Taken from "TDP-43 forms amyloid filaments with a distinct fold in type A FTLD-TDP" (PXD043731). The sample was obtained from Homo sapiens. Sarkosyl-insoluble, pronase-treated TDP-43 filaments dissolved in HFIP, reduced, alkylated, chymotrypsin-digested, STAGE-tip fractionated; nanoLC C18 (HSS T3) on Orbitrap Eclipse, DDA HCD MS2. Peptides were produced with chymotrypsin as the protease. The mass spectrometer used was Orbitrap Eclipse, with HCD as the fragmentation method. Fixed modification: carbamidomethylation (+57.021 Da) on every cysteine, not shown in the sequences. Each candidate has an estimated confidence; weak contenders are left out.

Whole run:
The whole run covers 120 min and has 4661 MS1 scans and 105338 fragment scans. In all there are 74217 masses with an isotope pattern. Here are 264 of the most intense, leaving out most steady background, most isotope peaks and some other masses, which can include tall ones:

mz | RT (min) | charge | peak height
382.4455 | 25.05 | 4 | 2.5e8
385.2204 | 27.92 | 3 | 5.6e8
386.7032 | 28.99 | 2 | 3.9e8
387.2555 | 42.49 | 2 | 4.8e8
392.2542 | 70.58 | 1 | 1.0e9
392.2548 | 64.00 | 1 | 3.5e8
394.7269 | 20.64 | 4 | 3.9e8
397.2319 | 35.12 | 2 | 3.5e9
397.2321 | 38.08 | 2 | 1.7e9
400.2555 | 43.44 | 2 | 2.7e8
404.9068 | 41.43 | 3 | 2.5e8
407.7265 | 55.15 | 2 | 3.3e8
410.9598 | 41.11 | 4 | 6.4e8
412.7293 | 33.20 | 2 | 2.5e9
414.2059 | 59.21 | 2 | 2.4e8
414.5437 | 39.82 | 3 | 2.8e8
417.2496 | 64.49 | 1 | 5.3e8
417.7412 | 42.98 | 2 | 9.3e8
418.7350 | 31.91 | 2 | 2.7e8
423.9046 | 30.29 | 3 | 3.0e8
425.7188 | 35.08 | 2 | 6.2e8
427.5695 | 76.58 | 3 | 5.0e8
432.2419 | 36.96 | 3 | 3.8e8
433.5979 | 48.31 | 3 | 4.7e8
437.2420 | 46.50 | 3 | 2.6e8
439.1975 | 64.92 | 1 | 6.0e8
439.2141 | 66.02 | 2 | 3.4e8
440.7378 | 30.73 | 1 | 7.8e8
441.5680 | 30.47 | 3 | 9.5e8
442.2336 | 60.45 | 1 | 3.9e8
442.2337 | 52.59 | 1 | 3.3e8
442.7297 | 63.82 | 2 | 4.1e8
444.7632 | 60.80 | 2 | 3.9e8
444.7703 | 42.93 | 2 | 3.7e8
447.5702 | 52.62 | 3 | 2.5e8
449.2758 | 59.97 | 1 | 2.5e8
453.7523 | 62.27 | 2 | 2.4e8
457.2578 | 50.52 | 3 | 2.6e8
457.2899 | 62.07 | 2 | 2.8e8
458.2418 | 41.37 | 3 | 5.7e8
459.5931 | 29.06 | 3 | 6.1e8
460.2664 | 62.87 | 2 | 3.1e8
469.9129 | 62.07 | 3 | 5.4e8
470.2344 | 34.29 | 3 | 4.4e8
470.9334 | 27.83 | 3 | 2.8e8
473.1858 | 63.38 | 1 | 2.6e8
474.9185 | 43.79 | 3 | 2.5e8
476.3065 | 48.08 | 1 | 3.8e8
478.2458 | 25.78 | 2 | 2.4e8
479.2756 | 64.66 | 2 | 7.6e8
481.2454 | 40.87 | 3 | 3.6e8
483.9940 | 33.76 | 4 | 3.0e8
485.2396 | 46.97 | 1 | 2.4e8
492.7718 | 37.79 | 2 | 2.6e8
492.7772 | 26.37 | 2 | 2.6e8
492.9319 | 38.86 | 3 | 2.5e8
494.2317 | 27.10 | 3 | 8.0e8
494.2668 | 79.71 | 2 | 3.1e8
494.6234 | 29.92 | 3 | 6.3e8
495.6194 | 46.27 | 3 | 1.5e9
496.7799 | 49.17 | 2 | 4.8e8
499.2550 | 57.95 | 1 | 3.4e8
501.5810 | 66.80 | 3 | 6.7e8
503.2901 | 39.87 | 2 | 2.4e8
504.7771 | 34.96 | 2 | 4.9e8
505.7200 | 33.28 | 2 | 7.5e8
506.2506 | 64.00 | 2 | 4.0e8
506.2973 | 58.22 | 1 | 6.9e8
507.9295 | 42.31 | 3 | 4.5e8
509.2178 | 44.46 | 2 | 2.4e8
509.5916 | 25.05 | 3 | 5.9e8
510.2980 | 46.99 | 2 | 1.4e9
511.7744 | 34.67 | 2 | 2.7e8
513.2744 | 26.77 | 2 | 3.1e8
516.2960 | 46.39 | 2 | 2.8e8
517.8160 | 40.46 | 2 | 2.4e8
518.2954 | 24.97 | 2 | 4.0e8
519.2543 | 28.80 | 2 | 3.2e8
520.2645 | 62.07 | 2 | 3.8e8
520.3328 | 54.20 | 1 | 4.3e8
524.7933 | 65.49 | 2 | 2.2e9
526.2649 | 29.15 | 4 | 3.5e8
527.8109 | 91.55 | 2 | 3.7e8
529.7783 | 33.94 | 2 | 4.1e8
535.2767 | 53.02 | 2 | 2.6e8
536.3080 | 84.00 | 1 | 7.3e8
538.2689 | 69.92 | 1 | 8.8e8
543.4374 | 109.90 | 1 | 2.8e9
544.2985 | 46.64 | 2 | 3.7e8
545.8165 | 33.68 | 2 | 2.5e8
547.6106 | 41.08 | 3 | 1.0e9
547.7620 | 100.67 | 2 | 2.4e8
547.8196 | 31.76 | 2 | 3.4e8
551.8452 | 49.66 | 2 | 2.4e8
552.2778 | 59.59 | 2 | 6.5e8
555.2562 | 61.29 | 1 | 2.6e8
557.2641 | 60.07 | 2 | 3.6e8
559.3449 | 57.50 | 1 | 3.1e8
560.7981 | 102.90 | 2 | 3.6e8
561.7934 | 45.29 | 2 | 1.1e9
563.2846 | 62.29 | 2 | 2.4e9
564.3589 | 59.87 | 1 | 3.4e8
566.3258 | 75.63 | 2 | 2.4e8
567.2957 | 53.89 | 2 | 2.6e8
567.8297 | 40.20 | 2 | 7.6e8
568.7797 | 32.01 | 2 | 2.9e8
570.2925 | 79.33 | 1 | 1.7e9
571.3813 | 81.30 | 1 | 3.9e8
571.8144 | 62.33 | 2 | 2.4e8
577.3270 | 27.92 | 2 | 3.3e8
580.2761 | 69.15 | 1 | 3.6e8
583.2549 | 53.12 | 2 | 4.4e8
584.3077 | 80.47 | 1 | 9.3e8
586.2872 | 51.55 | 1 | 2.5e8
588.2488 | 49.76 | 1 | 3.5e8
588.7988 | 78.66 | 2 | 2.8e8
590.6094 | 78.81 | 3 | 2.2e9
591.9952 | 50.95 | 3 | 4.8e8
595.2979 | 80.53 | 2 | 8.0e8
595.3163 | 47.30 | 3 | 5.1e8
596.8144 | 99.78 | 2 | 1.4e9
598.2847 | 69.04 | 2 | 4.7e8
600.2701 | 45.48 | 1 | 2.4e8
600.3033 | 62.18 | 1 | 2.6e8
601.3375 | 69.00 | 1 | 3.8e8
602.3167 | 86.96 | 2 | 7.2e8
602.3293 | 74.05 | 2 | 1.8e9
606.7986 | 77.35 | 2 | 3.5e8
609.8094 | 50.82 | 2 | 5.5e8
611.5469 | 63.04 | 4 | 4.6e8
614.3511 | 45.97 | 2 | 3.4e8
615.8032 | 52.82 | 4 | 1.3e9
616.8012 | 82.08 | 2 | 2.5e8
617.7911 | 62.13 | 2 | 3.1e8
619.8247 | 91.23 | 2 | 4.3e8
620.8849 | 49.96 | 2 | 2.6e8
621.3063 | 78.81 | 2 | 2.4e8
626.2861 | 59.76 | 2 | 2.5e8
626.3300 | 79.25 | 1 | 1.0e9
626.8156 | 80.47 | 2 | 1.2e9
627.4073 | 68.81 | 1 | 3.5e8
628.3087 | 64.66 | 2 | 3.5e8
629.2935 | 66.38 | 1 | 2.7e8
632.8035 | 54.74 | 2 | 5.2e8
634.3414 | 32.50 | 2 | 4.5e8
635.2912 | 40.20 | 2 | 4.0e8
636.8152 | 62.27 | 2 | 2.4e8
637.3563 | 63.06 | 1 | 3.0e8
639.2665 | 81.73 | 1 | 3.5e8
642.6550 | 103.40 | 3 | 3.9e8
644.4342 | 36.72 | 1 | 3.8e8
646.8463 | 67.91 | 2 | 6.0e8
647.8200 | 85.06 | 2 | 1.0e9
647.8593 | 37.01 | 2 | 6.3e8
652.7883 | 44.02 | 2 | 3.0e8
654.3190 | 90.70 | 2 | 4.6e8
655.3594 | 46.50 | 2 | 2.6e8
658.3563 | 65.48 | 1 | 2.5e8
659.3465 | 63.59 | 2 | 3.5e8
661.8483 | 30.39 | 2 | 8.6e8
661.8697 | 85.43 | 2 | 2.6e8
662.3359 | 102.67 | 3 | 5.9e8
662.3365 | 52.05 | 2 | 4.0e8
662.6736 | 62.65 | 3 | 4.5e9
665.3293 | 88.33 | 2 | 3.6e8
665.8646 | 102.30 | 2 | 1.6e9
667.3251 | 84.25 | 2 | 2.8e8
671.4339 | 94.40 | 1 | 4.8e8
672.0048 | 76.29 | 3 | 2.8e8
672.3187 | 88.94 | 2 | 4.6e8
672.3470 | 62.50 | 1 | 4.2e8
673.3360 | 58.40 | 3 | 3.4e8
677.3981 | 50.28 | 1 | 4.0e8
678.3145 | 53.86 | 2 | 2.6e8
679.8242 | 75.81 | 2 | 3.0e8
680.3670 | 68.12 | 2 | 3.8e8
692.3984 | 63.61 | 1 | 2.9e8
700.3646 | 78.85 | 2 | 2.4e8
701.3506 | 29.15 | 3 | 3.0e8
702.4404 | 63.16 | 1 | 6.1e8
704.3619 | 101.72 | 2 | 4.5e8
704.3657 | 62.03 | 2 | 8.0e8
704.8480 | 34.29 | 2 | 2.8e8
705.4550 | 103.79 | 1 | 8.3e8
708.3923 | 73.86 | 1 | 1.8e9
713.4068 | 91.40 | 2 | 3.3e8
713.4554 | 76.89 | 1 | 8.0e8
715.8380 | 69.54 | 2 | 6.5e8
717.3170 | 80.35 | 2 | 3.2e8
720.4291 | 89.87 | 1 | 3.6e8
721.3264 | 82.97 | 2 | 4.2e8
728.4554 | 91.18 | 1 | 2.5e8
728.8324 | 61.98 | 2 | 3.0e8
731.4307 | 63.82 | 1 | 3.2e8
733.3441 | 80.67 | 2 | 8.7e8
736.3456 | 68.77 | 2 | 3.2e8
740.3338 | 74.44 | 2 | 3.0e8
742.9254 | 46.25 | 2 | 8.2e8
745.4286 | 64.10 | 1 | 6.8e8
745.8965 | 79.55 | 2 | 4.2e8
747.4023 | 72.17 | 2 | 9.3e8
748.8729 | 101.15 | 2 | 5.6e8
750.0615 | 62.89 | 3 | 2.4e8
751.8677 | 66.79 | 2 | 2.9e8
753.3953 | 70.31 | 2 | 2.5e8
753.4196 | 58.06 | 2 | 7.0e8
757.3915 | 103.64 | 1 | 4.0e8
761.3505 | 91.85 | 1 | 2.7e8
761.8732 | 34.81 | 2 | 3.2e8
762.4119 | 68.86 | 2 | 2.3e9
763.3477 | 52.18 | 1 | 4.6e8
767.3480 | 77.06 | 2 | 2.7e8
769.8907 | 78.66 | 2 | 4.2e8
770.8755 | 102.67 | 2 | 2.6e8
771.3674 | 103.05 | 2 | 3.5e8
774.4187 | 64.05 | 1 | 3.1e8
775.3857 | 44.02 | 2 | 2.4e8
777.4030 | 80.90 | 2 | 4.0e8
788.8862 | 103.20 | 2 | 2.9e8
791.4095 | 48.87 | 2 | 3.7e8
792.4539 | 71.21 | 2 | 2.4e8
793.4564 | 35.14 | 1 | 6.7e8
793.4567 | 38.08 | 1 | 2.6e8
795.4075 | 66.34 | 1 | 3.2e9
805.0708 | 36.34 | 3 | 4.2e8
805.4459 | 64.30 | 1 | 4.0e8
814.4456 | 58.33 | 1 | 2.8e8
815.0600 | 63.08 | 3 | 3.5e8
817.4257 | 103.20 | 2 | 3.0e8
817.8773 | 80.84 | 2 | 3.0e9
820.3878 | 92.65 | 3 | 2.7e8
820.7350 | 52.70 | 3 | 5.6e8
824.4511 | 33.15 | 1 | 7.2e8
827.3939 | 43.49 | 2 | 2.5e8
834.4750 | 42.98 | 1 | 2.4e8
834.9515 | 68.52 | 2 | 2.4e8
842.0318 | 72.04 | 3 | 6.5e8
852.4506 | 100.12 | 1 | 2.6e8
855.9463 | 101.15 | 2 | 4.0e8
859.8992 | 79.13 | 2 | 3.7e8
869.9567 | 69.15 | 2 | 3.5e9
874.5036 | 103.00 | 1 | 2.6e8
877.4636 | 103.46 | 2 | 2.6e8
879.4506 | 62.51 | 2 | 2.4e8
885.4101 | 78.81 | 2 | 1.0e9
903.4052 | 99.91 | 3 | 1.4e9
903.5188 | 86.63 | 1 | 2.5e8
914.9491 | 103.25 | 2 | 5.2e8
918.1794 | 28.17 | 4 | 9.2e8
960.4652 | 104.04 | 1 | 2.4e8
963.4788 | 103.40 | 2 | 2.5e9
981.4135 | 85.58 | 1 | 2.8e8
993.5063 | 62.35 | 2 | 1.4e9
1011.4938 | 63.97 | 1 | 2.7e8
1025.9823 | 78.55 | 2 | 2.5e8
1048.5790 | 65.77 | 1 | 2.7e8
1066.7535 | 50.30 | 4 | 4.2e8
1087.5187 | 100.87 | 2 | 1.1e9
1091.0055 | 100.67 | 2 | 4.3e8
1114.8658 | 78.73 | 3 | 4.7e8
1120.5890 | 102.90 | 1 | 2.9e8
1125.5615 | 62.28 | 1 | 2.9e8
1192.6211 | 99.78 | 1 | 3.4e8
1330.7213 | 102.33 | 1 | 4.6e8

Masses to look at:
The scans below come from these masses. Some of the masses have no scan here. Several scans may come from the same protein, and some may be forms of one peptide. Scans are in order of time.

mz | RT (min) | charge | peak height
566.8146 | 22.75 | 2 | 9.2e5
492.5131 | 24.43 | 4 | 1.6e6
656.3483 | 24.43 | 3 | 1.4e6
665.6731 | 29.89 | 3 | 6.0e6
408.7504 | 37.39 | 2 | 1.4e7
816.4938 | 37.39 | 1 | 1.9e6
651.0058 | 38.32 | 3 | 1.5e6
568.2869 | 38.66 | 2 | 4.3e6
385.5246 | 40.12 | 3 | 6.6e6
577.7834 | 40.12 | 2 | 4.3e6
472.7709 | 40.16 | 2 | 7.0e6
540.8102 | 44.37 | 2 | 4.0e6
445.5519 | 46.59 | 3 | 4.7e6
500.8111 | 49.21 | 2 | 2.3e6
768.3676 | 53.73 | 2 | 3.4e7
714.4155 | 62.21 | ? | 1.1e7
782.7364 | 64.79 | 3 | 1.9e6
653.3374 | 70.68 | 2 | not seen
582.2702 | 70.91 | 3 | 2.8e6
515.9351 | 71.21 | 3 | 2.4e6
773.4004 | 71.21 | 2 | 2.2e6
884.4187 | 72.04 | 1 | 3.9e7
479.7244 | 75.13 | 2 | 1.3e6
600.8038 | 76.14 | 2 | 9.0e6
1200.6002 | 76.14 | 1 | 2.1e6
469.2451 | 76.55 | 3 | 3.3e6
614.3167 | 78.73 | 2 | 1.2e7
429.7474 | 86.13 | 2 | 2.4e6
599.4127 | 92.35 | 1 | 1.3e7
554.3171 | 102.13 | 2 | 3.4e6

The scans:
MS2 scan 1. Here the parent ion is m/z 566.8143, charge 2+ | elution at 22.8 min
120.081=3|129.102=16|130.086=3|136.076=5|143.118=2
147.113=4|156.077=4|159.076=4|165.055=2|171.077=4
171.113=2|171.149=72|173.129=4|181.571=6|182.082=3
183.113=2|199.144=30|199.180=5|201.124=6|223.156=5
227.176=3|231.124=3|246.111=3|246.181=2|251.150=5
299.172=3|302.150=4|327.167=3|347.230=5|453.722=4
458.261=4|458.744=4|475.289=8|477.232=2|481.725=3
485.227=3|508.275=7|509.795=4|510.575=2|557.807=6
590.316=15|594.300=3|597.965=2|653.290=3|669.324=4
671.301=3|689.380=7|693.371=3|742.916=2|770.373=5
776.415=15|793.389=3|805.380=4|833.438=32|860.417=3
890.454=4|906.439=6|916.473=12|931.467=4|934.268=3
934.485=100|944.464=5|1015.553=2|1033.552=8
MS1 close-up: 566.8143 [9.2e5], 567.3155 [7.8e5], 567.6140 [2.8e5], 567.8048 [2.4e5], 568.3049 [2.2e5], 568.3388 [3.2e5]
Ion assignments:
147.113 → y1
246.181 → y2
347.230 → y3
475.289 → y4
590.316 → y5
689.380 → y6
776.415 → y7
833.438 → y8
934.485 → y9
1033.552 → y10
199.144 → b2
129.102 → y1-H2O
130.086 → y1-NH3
458.261 → y4-NH3
916.473 → y9-H2O
458.744 → y9-H2O(2+)
508.275 → y10-H2O(2+)
171.149 → a2
557.807 → prec-H2O(2+)
159.076 → internal TG
173.129 → internal VT-CO
183.113 → internal VT-H2O
201.124 → internal VT
246.111 → internal TGS
Suggested sequence: VVTGSVDQTVK
Assignment confidence: very strong
Alternatives: none
Source protein: Platelet-activating factor acetylhydrolase IB subunit beta (PAFAH1B1, P43034)

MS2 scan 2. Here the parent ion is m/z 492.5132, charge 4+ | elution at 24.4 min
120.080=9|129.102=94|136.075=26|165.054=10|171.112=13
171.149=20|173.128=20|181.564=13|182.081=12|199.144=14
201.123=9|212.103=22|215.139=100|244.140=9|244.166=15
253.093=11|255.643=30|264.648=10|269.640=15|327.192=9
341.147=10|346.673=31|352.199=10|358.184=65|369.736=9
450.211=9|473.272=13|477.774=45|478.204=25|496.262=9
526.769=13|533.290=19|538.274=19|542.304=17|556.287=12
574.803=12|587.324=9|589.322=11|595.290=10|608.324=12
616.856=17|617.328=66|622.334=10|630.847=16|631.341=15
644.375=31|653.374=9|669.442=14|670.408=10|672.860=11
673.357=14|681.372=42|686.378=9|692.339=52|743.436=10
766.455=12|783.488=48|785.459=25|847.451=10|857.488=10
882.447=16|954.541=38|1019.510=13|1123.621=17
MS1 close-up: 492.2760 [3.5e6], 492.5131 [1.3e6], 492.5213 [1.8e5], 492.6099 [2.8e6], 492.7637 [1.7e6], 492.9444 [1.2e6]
Ion assignments:
244.166 → y2
644.375 → y6
743.436 → y7
857.488 → y8
954.541 → y9
477.774 → y9(2+)
244.140 → b2
358.184 → b3
556.287 → b5
129.102 → y1-H2O
533.290 → y10-H2O(2+)
538.274 → b5-H2O
269.640 → b5-H2O(2+)
341.147 → internal EPN
Suggested sequence: SRNPTQSLEPNVGSKQPK
Assignment confidence: very strong
Alternatives: none
Source protein: Protein FAM171B (FAM171B, Q6P995)

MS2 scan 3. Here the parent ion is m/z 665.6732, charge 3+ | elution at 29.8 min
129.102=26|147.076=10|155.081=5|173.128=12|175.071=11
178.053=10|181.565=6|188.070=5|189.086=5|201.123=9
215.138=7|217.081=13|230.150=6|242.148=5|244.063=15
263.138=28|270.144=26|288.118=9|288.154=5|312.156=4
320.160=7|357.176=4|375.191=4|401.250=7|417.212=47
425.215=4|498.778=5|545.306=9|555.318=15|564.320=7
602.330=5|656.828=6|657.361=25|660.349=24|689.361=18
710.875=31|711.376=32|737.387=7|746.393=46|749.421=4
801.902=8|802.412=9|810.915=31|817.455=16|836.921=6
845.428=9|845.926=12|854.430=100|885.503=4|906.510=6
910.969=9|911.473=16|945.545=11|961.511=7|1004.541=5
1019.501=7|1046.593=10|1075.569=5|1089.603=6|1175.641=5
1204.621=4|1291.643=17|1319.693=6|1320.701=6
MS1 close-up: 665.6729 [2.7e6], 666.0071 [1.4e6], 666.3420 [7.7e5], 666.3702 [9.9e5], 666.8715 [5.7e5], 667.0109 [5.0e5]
Ion assignments:
263.138 → y2
320.160 → y3
417.212 → y4
545.306 → y5
602.330 → y6
689.361 → y7
817.455 → y8
945.545 → y9
1046.593 → y10
1175.641 → y11
1319.693 → y13
660.349 → y13(2+)
710.875 → y14(2+)
746.393 → y15(2+)
810.915 → y16(2+)
854.430 → y17(2+)
910.969 → y18(2+)
175.071 → b2
288.154 → b3
375.191 → b4
737.387 → y15-H2O(2+)
801.902 → y16-H2O(2+)
845.428 → y17-H2O(2+)
270.144 → b3-H2O
357.176 → b4-H2O
147.076 → a2
155.081 → internal PG
173.128 → internal SI-CO
189.086 → internal SE-CO
201.123 → internal SI
217.081 → internal SE
230.150 → internal TK
288.118 → internal SEA
401.250 → internal KKSG
711.376 → y14(2+)+i
845.926 → y17-H2O(2+)+i
911.473 → y18(2+)+i
1320.701 → y13+i
Suggested sequence: SSISEATGSETKKSGKPGPF
Assignment confidence: very strong
Alternatives: none
Source protein: Platelet-activating factor acetylhydrolase IB subunit beta (PAFAH1B1, P43034)

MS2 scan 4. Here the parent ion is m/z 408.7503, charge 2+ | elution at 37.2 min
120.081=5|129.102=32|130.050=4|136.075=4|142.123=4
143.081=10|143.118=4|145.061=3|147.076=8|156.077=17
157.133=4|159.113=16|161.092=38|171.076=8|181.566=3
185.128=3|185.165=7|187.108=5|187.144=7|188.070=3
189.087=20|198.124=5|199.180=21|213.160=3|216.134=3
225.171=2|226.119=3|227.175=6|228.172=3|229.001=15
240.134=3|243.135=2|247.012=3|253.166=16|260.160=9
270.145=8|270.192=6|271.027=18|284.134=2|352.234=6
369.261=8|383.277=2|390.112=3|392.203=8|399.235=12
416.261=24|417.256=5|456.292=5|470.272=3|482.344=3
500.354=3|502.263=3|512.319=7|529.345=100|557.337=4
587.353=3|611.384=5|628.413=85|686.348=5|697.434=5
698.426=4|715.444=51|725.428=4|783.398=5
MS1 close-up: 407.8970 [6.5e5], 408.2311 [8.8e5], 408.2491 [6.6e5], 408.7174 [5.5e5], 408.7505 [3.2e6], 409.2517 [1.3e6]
Ion assignments:
147.076 → y1
260.160 → y2
416.261 → y3
529.345 → y4
628.413 → y5
715.444 → y6
189.087 → b2
557.337 → b5
130.050 → y1-NH3
243.135 → y2-NH3
399.235 → y3-NH3
512.319 → y4-NH3
611.384 → y5-NH3
697.434 → y6-H2O
171.076 → b2-H2O
270.145 → b3-H2O
161.092 → a2
159.113 → internal SV-CO
185.165 → internal VI-CO
187.108 → internal SV
213.160 → internal VI
270.192 → internal IR
369.261 → internal VIR
383.277 → internal IRL
456.292 → internal SVIR
482.344 → internal VIRL
Suggested sequence: TSVIRLQ
Assignment confidence: very strong
Alternatives: none
Source protein: Platelet-activating factor acetylhydrolase IB subunit beta (PAFAH1B1, P43034)

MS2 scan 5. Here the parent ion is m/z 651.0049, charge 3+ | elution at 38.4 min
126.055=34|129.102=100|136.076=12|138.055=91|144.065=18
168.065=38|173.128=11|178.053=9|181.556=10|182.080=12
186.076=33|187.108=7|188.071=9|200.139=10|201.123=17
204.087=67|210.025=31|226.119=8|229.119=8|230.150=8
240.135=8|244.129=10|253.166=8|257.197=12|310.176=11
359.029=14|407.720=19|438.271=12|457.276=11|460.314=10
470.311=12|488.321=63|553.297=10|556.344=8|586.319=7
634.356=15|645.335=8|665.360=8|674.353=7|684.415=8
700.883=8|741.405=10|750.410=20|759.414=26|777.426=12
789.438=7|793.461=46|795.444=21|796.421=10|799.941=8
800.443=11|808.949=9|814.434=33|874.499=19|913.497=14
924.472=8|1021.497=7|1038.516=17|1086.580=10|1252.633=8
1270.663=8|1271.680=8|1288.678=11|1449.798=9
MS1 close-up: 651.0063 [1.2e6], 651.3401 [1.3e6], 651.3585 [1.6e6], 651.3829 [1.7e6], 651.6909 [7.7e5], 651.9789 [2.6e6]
Ion assignments:
182.080 → y1
310.176 → y2
438.271 → y3
553.297 → y4
924.472 → y7
1038.516 → y8
257.197 → b2
129.102 → b2(2+)
457.276 → b4
586.319 → b5
814.434 → b7
407.720 → b7(2+)
913.497 → b8
796.421 → b7-H2O
645.335 → prec-NH3(3+)
136.076 → imm. Y
Suggested sequence: KKEAELDVNEELDKKY
Assignment confidence: very strong
Alternatives: none
Source protein: Platelet-activating factor acetylhydrolase IB subunit beta (PAFAH1B1, P43034)

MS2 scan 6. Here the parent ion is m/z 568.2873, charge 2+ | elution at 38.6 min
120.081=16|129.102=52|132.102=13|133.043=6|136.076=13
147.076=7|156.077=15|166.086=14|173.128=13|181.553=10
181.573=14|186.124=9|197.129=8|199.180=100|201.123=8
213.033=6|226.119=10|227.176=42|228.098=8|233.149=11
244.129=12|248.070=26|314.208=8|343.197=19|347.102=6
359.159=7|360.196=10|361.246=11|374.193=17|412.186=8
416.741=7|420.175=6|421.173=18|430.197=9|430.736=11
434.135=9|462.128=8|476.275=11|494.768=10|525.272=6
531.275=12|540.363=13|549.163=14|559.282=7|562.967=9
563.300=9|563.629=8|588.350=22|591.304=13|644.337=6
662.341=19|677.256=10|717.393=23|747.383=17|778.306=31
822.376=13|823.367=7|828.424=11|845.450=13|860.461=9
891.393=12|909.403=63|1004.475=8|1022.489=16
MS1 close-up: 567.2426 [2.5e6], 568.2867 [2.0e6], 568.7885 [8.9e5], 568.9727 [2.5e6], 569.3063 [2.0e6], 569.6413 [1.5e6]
Ion assignments:
132.102 → y1
233.149 → y2
361.246 → y3
476.275 → y4
591.304 → y5
662.341 → y6
822.376 → y7
909.403 → y8
1022.489 → y9
227.176 → b2
314.208 → b3
1004.475 → b9
644.337 → y6-H2O
891.393 → y8-H2O
199.180 → a2
559.282 → prec-H2O(2+)
347.102 → internal CAD
359.159 → internal DDK
430.197 → internal ADDK
434.135 → internal SCAD
462.128 → internal CADD
133.043 → imm. C(cam)
Suggested sequence: ILSCADDKTL
Assignment confidence: very strong
Alternatives: none
Source protein: Platelet-activating factor acetylhydrolase IB subunit beta (PAFAH1B1, P43034)

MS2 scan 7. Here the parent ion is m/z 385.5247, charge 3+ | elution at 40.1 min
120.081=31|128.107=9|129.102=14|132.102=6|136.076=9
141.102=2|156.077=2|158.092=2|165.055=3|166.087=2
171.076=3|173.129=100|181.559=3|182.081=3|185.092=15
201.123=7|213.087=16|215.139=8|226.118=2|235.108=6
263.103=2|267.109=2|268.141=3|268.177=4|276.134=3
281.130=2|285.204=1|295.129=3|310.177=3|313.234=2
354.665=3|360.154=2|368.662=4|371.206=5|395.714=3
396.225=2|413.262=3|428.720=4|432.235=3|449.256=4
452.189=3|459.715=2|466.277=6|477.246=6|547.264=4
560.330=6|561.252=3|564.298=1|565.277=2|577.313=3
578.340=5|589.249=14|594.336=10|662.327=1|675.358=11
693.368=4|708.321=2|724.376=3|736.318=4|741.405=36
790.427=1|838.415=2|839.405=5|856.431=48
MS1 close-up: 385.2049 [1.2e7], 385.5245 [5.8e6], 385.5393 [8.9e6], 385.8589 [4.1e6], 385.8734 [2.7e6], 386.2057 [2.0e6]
Ion assignments:
132.102 → y1
452.189 → b4
589.249 → b5
295.129 → b5(2+)
736.318 → b6
368.662 → b6(2+)
201.123 → y2-H2O
459.715 → b8-H2O(2+)
158.092 → a2
561.252 → a5
708.321 → a6
120.081 → imm. F
Suggested sequence: NAHEHFVTSL
Assignment confidence: strong
Alternatives: none
Source protein: Platelet-activating factor acetylhydrolase IB subunit beta (PAFAH1B1, P43034)

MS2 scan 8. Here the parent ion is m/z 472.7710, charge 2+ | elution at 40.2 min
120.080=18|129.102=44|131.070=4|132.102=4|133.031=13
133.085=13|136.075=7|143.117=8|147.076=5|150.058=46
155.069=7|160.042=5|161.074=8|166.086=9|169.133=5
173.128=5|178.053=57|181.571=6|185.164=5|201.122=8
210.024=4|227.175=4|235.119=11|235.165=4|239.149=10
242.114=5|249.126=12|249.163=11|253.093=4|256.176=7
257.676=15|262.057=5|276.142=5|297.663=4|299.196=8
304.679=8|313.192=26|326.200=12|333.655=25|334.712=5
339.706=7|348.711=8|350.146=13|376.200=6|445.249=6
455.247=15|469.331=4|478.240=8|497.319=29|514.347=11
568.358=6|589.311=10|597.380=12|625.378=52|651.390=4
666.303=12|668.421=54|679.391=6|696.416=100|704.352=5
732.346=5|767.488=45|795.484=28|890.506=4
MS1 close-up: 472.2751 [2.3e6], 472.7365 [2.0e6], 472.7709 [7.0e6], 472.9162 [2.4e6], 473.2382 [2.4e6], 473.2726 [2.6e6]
Ion assignments:
150.058 → y1
249.126 → y2
256.176 → b2
497.319 → b4
249.163 → b4(2+)
625.378 → b5
313.192 → b5(2+)
696.416 → b6
348.711 → b6(2+)
795.484 → b7
239.149 → b2-NH3
304.679 → b5-NH3(2+)
679.391 → b6-NH3
339.706 → b6-H2O(2+)
597.380 → a5
668.421 → a6
767.488 → a7
Suggested sequence: VRLQQAVM
Assignment confidence: very strong
Alternatives: none
Source protein: Electrogenic sodium bicarbonate cotransporter 1 (SLC4A4, Q9Y6R1)

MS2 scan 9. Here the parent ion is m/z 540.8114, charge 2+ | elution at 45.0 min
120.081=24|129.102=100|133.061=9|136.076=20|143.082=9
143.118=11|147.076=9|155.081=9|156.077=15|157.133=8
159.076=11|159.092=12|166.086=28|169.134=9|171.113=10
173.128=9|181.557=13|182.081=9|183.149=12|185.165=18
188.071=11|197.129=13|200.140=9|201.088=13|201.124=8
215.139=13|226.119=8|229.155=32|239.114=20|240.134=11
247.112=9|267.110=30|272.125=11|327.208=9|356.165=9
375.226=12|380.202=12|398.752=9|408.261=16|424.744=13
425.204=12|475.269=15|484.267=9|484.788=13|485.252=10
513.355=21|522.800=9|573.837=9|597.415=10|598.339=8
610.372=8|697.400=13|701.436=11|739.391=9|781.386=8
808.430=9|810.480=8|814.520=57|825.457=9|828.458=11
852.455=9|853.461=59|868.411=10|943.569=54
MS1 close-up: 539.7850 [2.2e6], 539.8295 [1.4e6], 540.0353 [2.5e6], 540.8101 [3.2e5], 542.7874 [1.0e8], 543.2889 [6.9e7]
Ion assignments:
701.436 → y7
814.520 → y8
943.569 → y9
267.110 → b2
424.744 → b8(2+)
475.269 → b9(2+)
215.139 → y2-H2O
239.114 → a2
Suggested sequence: HEIGRAIATL
Assignment confidence: strong
Alternatives: none
Source protein: Electrogenic sodium bicarbonate cotransporter 1 (SLC4A4, Q9Y6R1)

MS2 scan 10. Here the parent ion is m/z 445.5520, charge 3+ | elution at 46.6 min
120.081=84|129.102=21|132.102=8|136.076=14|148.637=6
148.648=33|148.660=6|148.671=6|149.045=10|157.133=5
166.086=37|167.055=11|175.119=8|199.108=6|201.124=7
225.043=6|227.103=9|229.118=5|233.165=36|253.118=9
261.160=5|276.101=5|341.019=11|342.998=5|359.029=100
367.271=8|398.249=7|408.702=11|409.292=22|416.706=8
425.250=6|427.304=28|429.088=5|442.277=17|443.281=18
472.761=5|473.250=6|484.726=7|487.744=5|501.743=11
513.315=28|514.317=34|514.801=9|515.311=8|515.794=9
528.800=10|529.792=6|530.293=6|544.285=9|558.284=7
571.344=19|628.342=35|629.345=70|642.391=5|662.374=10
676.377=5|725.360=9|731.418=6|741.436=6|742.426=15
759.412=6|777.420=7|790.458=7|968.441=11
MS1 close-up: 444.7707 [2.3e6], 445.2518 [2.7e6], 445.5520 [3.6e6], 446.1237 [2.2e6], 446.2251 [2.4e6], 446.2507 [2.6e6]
Ion assignments:
166.086 → y1
253.118 → y2
725.360 → b7
968.441 → b9
484.726 → b9(2+)
120.081 → imm. F
Suggested sequence: KGHTDSVQDISF selected as M+1
Assignment confidence: strong
Alternatives: none
Source protein: Platelet-activating factor acetylhydrolase IB subunit beta (PAFAH1B1, P43034)

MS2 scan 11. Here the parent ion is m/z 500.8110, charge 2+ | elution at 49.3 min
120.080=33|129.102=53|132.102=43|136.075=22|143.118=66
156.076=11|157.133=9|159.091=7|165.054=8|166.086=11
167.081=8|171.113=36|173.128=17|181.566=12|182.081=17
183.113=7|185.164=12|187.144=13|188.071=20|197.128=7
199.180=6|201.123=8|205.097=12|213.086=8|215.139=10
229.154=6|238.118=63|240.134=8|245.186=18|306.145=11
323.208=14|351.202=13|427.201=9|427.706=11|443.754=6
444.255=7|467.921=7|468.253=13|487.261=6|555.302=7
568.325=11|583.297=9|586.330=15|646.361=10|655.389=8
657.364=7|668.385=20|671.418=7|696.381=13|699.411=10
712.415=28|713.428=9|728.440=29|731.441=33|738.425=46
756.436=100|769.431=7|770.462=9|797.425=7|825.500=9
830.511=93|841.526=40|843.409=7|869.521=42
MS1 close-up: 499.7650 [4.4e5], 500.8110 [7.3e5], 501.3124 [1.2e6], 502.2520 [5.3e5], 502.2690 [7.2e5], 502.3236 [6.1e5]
Ion assignments:
132.102 → y1
245.186 → y2
731.441 → y7
830.511 → y8
171.113 → b2
655.389 → b7
756.436 → b8
869.521 → b9
713.428 → y7-H2O
323.208 → b4-H2O
738.425 → b8-H2O
143.118 → a2
728.440 → a8
841.526 → a9
187.144 → internal TI-CO
197.128 → internal TI-H2O
215.139 → internal TI
Suggested sequence: AVVARGTTIL
Assignment confidence: strong
Alternatives: none
Source protein: Vesicle-associated membrane protein 7 (VAMP7, P51809)

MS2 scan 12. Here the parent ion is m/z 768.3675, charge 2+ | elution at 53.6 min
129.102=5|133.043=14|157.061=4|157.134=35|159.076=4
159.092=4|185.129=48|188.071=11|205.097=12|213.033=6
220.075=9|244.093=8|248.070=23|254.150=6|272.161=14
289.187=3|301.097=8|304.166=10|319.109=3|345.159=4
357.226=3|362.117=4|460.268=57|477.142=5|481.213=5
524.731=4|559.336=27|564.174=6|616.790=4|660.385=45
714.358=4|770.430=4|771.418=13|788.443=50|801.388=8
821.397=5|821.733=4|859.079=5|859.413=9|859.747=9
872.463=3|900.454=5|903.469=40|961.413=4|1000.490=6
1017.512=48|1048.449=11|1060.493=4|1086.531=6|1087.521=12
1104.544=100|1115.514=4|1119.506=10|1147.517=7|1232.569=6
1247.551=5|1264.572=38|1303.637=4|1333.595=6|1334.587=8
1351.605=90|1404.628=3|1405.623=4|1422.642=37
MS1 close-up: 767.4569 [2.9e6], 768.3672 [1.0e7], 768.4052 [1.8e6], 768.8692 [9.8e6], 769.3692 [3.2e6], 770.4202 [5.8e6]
Ion assignments:
205.097 → y1
304.166 → y2
460.268 → y3
559.336 → y4
660.385 → y5
788.443 → y6
903.469 → y7
1017.512 → y8
1104.544 → y9
1264.572 → y10
1351.605 → y11
1422.642 → y12
185.129 → b2
272.161 → b3
1232.569 → b11
616.790 → b11(2+)
770.430 → y6-H2O
771.418 → y6-NH3
1000.490 → y8-NH3
1086.531 → y9-H2O
1087.521 → y9-NH3
1247.551 → y10-NH3
1333.595 → y11-H2O
1334.587 → y11-NH3
1404.628 → y12-H2O
1405.623 → y12-NH3
254.150 → b3-H2O
157.134 → a2
159.076 → internal AS
220.075 → internal SC-CO
244.093 → internal DQ
248.070 → internal SC
301.097 → internal ASC-H2O
319.109 → internal ASC
357.226 → internal TVR
477.142 → internal CSND
133.043 → imm. C(cam)
159.092 → imm. W
Suggested sequence: IASCSNDQTVRVW
Assignment confidence: very strong
Alternatives: none
Source protein: Platelet-activating factor acetylhydrolase IB subunit beta (PAFAH1B1, P43034)

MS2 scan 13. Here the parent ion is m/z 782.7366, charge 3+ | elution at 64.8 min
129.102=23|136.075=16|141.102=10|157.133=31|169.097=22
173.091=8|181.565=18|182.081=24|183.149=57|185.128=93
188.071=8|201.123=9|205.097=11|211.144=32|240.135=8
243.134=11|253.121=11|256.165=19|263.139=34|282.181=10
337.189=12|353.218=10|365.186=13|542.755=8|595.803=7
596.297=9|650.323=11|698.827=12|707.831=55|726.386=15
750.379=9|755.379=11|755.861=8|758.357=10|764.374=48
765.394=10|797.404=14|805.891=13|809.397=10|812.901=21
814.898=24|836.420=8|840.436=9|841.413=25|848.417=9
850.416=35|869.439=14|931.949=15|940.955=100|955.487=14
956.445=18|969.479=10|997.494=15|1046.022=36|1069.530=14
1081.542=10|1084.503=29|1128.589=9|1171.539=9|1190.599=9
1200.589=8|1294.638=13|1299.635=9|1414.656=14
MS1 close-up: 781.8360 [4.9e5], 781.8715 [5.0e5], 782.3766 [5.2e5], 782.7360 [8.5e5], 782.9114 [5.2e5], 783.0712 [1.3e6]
Ion assignments:
182.081 → y1
253.121 → y2
797.404 → y7
940.955 → y18(2+)
997.494 → y19(2+)
1046.022 → y20(2+)
1081.542 → y21(2+)
185.128 → b2
256.165 → b3
353.218 → b4
157.133 → a2
240.135 → internal AAP
282.181 → internal APL
136.075 → imm. Y
Suggested sequence: IAAPLPGTRGSGINEDSKDITAY
Assignment confidence: strong
Alternatives: none
Source protein: Protein FAM171B (FAM171B, Q6P995)

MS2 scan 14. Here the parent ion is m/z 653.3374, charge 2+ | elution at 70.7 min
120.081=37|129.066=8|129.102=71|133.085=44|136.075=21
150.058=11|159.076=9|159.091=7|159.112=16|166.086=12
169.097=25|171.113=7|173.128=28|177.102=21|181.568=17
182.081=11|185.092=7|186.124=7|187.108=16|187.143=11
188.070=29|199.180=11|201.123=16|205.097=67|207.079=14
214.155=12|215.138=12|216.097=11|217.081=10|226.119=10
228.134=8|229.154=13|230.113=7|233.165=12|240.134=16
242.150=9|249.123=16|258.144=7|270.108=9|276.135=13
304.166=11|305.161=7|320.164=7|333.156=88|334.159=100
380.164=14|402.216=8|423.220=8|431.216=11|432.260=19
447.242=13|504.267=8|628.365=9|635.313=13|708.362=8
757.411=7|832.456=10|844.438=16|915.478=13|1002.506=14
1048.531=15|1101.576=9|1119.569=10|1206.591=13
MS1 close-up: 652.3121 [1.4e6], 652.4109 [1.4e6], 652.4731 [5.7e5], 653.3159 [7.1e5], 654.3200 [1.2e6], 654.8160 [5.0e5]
Ion assignments:
205.097 → y1
304.166 → y2
432.260 → y3
832.456 → y7
1048.531 → y9
1119.569 → y10
1206.591 → y11
187.108 → b2
258.144 → b3
1002.506 → b10
1101.576 → b11
169.097 → b2-H2O
240.134 → b3-H2O
159.112 → a2
159.091 → imm. W
Suggested sequence: VSASEDATIKVW
Assignment confidence: very strong
Alternatives: none
Source protein: Platelet-activating factor acetylhydrolase IB subunit beta (PAFAH1B1, P43034)

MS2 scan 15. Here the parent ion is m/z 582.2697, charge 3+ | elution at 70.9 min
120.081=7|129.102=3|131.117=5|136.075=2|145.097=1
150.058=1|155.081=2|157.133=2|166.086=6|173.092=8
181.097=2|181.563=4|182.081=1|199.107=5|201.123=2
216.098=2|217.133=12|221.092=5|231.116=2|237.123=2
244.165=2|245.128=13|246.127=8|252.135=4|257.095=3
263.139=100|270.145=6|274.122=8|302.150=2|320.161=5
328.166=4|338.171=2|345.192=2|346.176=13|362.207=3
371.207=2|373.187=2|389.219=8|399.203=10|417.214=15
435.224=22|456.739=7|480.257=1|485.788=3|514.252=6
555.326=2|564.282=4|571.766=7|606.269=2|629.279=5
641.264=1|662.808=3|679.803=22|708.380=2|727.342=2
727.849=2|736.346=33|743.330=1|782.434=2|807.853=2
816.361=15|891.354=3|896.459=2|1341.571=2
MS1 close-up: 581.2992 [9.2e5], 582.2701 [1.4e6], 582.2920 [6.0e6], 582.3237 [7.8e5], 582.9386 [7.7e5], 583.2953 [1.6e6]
Ion assignments:
166.086 → y1
237.123 → y2
480.257 → y4
456.739 → y7(2+)
514.252 → y8(2+)
571.766 → y9(2+)
629.279 → y10(2+)
679.803 → y11(2+)
736.346 → y12(2+)
816.361 → y13(2+)
274.122 → b2
1341.571 → y11-NH3
727.342 → y12-H2O(2+)
807.853 → y13-NH3(2+)
246.127 → a2
120.081 → imm. F
727.849 → y12-H2O(2+)+i
Suggested sequence: LCITDDDFERSRAF
Assignment confidence: very strong
Alternatives: none
Source protein: Vesicle-associated membrane protein 7 (VAMP7, P51809)

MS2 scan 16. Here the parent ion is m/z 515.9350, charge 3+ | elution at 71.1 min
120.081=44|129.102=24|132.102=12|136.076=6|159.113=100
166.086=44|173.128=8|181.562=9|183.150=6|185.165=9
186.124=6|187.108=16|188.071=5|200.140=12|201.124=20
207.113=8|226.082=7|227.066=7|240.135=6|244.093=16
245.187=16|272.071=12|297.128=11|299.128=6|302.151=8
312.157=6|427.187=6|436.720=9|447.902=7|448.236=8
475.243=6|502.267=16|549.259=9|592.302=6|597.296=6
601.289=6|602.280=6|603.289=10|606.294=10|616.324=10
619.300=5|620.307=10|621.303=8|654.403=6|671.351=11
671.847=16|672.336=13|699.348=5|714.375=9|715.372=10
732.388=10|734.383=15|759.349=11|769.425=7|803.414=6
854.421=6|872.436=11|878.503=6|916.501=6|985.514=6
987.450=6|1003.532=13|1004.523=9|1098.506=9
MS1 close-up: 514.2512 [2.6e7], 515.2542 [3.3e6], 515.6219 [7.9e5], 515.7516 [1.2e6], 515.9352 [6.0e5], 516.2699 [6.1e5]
Ion assignments:
132.102 → y1
245.187 → y2
654.403 → y6
769.425 → y7
916.501 → y8
1003.532 → y9
502.267 → y9(2+)
616.324 → y11(2+)
187.108 → b2
985.514 → y9-H2O
671.351 → y12-H2O(2+)
671.847 → y12-NH3(2+)
1098.506 → b10-H2O
699.348 → b13-NH3(2+)
159.113 → a2
120.081 → imm. F
Suggested sequence: SVQDISFDHSGKLL
Assignment confidence: very strong
Alternatives: none
Source protein: Platelet-activating factor acetylhydrolase IB subunit beta (PAFAH1B1, P43034)

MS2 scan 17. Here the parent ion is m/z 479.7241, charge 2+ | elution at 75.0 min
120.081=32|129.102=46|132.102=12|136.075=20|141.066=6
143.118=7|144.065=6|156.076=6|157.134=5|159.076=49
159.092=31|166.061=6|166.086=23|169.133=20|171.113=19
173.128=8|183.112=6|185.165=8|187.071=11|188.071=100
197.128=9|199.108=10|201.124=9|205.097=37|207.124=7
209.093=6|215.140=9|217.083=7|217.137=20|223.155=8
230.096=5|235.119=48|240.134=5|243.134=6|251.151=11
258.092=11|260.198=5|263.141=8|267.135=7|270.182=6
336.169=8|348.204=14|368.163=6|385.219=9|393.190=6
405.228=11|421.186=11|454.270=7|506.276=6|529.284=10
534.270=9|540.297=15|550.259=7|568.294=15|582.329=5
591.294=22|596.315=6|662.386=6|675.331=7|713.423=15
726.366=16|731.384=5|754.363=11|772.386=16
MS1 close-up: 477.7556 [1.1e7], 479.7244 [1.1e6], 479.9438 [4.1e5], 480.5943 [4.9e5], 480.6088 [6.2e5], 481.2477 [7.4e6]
Ion assignments:
205.097 → y1
368.163 → y2
675.331 → y5
772.386 → y6
187.071 → b2
421.186 → b4
534.270 → b5
591.294 → b6
754.363 → b7
159.076 → a2
393.190 → a4
506.276 → a5
726.366 → a7
348.204 → internal PHL
405.228 → internal PHLG
568.294 → internal PHLGY
136.075 → imm. Y
159.092 → imm. W
Suggested sequence: DAPHLGYW
Assignment confidence: very strong
Alternatives: none
Source protein: Protein FAM171B (FAM171B, Q6P995)

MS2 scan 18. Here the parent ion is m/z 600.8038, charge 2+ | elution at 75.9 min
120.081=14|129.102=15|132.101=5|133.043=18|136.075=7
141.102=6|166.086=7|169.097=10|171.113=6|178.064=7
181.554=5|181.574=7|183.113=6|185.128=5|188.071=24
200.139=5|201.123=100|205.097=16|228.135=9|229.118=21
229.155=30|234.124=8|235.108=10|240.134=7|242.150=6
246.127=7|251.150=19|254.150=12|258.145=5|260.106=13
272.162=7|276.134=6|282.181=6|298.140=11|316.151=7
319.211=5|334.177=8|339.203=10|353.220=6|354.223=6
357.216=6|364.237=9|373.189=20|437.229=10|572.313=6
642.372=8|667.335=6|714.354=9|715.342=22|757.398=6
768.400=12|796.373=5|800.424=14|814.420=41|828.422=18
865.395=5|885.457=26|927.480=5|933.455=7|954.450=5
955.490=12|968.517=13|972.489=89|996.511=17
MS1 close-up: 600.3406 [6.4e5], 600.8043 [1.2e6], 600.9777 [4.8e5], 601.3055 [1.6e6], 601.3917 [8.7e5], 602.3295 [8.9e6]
Ion assignments:
205.097 → y1
276.134 → y2
373.189 → y3
642.372 → y5
757.398 → y6
814.420 → y7
885.457 → y8
972.489 → y9
229.118 → b2
316.151 → b3
715.342 → b7
828.422 → b8
996.511 → b10
298.140 → b3-H2O
201.123 → a2
800.424 → a8
968.517 → a10
141.102 → internal PA-CO
169.097 → internal PA
254.150 → internal ISA-H2O
272.162 → internal ISA
282.181 → internal IPA
Suggested sequence: DISAGDRIPAW
Assignment confidence: very strong
Alternatives: none
Source protein: Protein FAM171B (FAM171B, Q6P995)

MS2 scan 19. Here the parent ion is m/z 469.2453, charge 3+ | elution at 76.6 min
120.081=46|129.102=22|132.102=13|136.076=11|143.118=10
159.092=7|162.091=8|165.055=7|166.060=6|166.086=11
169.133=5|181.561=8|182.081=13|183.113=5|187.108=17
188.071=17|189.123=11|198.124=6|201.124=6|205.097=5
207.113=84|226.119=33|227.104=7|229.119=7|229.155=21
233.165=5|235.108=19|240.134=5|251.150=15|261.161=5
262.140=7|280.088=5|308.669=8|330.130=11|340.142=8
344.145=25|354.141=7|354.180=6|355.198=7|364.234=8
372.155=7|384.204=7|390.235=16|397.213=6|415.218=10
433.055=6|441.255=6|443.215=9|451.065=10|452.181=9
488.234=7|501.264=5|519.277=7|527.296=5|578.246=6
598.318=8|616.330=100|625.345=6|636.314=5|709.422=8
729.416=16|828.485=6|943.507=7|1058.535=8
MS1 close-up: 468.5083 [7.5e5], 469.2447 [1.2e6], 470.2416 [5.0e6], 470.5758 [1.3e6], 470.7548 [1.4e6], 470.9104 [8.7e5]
Ion assignments:
262.140 → y2
390.235 → y3
519.277 → y4
616.330 → y5
308.669 → y5(2+)
729.416 → y6
828.485 → y7
943.507 → y8
1058.535 → y9
235.108 → b2
578.246 → b5
129.102 → y1-H2O
187.108 → y3-NH3(2+)
501.264 → y4-H2O
598.318 → y5-H2O
207.113 → a2
201.124 → internal LD-CO
227.104 → internal PE
229.119 → internal LD
233.165 → internal FL-CO
261.161 → internal FL
330.130 → internal DDV
344.145 → internal LDD
355.198 → internal PEK
443.215 → internal LDDV
120.081 → imm. F
Suggested sequence: SFLDDVIPEKDK
Assignment confidence: very strong
Alternatives: none
Source protein: Electrogenic sodium bicarbonate cotransporter 1 (SLC4A4, Q9Y6R1)

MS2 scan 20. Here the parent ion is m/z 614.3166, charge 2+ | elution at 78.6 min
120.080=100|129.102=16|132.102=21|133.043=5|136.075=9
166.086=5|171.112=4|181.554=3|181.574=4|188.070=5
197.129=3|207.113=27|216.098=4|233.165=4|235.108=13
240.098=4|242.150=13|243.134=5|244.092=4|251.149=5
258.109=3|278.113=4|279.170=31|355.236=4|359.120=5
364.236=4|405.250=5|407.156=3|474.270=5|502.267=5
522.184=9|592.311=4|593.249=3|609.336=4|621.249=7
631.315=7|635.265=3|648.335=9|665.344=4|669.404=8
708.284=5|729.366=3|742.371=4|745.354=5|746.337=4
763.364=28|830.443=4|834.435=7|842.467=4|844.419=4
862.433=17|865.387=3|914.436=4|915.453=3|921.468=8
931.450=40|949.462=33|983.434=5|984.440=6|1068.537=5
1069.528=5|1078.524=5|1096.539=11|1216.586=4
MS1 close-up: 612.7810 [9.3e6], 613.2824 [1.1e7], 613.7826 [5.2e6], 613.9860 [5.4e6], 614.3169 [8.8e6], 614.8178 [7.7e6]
Ion assignments:
132.102 → y1
279.170 → y2
405.250 → b3
648.335 → b5
763.364 → b6
862.433 → b7
949.462 → b8
1096.539 → b9
502.267 → b4-NH3
631.315 → b5-NH3
745.354 → b6-H2O
746.337 → b6-NH3
844.419 → b7-H2O
931.450 → b8-H2O
1078.524 → b9-H2O
834.435 → a7
921.468 → a8
1068.537 → a9
207.113 → internal SF-CO
216.098 → internal NE-CO
235.108 → internal SF
244.092 → internal NE
278.113 → internal YN
359.120 → internal NED
407.156 → internal YNE
522.184 → internal YNED
120.080 → imm. F
136.075 → imm. Y
Suggested sequence: KIYNEDVSFL
Assignment confidence: very strong
Alternatives: none
Source protein: Protein FAM171B (FAM171B, Q6P995)

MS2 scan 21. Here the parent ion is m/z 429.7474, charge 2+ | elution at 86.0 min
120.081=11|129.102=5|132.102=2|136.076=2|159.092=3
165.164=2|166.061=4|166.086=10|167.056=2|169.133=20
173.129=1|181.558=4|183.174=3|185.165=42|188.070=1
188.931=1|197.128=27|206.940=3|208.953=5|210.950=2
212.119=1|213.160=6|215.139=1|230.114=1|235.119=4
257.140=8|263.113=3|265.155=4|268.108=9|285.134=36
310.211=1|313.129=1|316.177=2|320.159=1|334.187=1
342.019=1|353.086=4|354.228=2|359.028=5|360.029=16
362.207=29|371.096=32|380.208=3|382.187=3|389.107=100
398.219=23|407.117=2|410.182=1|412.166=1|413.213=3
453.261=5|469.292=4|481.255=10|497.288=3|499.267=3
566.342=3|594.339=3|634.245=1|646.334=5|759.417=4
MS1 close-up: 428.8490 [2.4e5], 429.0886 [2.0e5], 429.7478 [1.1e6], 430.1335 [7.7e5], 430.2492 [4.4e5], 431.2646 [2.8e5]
Ion assignments:
166.086 → y1
265.155 → y2
362.207 → y3
499.267 → y4
646.334 → y5
759.417 → y6
213.160 → b2
497.288 → b4
594.339 → b5
481.255 → y4-H2O
185.165 → a2
469.292 → a4
566.342 → a5
334.187 → internal HPV
382.187 → internal FHP
398.219 → internal IFH
120.081 → imm. F
Suggested sequence: VIFHPVF
Assignment confidence: very strong
Alternatives: none
Source protein: Platelet-activating factor acetylhydrolase IB subunit beta (PAFAH1B1, P43034)

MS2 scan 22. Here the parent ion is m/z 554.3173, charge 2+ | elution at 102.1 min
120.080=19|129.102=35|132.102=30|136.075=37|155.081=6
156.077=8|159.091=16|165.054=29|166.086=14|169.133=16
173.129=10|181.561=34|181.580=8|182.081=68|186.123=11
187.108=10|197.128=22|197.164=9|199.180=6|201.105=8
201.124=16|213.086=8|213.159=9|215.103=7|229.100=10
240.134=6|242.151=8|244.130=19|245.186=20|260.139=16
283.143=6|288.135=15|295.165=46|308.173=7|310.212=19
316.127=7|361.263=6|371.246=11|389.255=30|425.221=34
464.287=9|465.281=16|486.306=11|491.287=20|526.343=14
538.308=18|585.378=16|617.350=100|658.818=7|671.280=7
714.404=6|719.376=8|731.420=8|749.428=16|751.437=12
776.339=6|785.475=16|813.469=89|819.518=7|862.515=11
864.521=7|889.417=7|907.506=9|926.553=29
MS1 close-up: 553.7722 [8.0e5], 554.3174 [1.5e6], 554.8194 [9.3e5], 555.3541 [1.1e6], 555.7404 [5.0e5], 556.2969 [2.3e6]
Ion assignments:
182.081 → y1
295.165 → y2
491.287 → y4
719.376 → y6
389.255 → b3
486.306 → b4
617.350 → b5
714.404 → b6
813.469 → b7
926.553 → b8
371.246 → b3-H2O
361.263 → a3
785.475 → a7
169.133 → internal PV-CO
197.128 → internal PV
201.105 → internal PM-CO
213.159 → internal VL
229.100 → internal PM
310.212 → internal PVL
425.221 → internal PMPV
538.308 → internal PMPVL
120.080 → imm. F
136.075 → imm. Y
Suggested sequence: KFIPMPVLY
Assignment confidence: very strong
Alternatives: none
Source protein: Electrogenic sodium bicarbonate cotransporter 1 (SLC4A4, Q9Y6R1) (or a close relative)

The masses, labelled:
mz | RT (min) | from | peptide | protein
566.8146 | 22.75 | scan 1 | VVTGSVDQTVK | PAFAH1B1
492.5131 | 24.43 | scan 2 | SRNPTQSLEPNVGSKQPK | FAM171B
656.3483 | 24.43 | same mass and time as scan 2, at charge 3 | SRNPTQSLEPNVGSKQPK | FAM171B
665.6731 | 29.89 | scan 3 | SSISEATGSETKKSGKPGPF | PAFAH1B1
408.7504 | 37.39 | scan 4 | TSVIRLQ | PAFAH1B1
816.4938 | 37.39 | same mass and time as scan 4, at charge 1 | TSVIRLQ | PAFAH1B1
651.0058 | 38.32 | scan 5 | KKEAELDVNEELDKKY | PAFAH1B1
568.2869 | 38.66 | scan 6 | ILSCADDKTL | PAFAH1B1
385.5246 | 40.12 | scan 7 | NAHEHFVTSL | PAFAH1B1
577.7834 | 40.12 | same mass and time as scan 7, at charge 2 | NAHEHFVTSL | PAFAH1B1
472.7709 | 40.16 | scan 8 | VRLQQAVM | SLC4A4
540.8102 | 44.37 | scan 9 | HEIGRAIATL | SLC4A4
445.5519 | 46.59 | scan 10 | KGHTDSVQDISF selected as M+1 | PAFAH1B1
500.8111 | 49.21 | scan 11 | AVVARGTTIL | VAMP7
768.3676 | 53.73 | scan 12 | IASCSNDQTVRVW | PAFAH1B1
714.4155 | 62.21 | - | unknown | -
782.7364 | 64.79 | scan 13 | IAAPLPGTRGSGINEDSKDITAY | FAM171B
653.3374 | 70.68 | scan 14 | VSASEDATIKVW | PAFAH1B1
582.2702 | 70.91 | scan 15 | LCITDDDFERSRAF | VAMP7
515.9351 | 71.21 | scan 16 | SVQDISFDHSGKLL | PAFAH1B1
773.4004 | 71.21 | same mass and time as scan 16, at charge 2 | SVQDISFDHSGKLL | PAFAH1B1
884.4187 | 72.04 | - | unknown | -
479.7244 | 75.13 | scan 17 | DAPHLGYW | FAM171B
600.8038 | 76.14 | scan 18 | DISAGDRIPAW | FAM171B
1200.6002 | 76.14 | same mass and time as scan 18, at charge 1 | DISAGDRIPAW | FAM171B
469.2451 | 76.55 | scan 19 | SFLDDVIPEKDK | SLC4A4
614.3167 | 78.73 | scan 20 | KIYNEDVSFL | FAM171B
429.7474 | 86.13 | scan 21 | VIFHPVF | PAFAH1B1
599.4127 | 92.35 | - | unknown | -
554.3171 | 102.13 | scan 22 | KFIPMPVLY | SLC4A4 (or a close relative)

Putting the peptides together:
- Scans 1, 3, 4, 5, 6, 7, 10, 12, 14, 16 and 21: 11 peptides of Platelet-activating factor acetylhydrolase IB subunit beta (PAFAH1B1, P43034). These scans cover residues 32-47, 56-62, 114-120, 124-135, 147-165, 249-261, 291-310, 353-362, 377-386 and 395-405 of its 410 residues.
- Scans 2, 13, 17, 18 and 20: 5 peptides of Protein FAM171B (FAM171B, Q6P995). These scans cover residues 282-292, 321-351, 461-470 and 478-495 of its 826 residues.
- Scans 8, 9, 19 and 22: 4 peptides of Electrogenic sodium bicarbonate cotransporter 1 (SLC4A4, Q9Y6R1). These scans cover residues 303-310, 338-347, 898-906 and 1000-1011 of its 1079 residues. 1 of the peptides could also come from a close relative.
- Scans 11 and 15: 2 peptides of Vesicle-associated membrane protein 7 (VAMP7, P51809). These scans cover residues 6-15 and 63-76 of its 220 residues.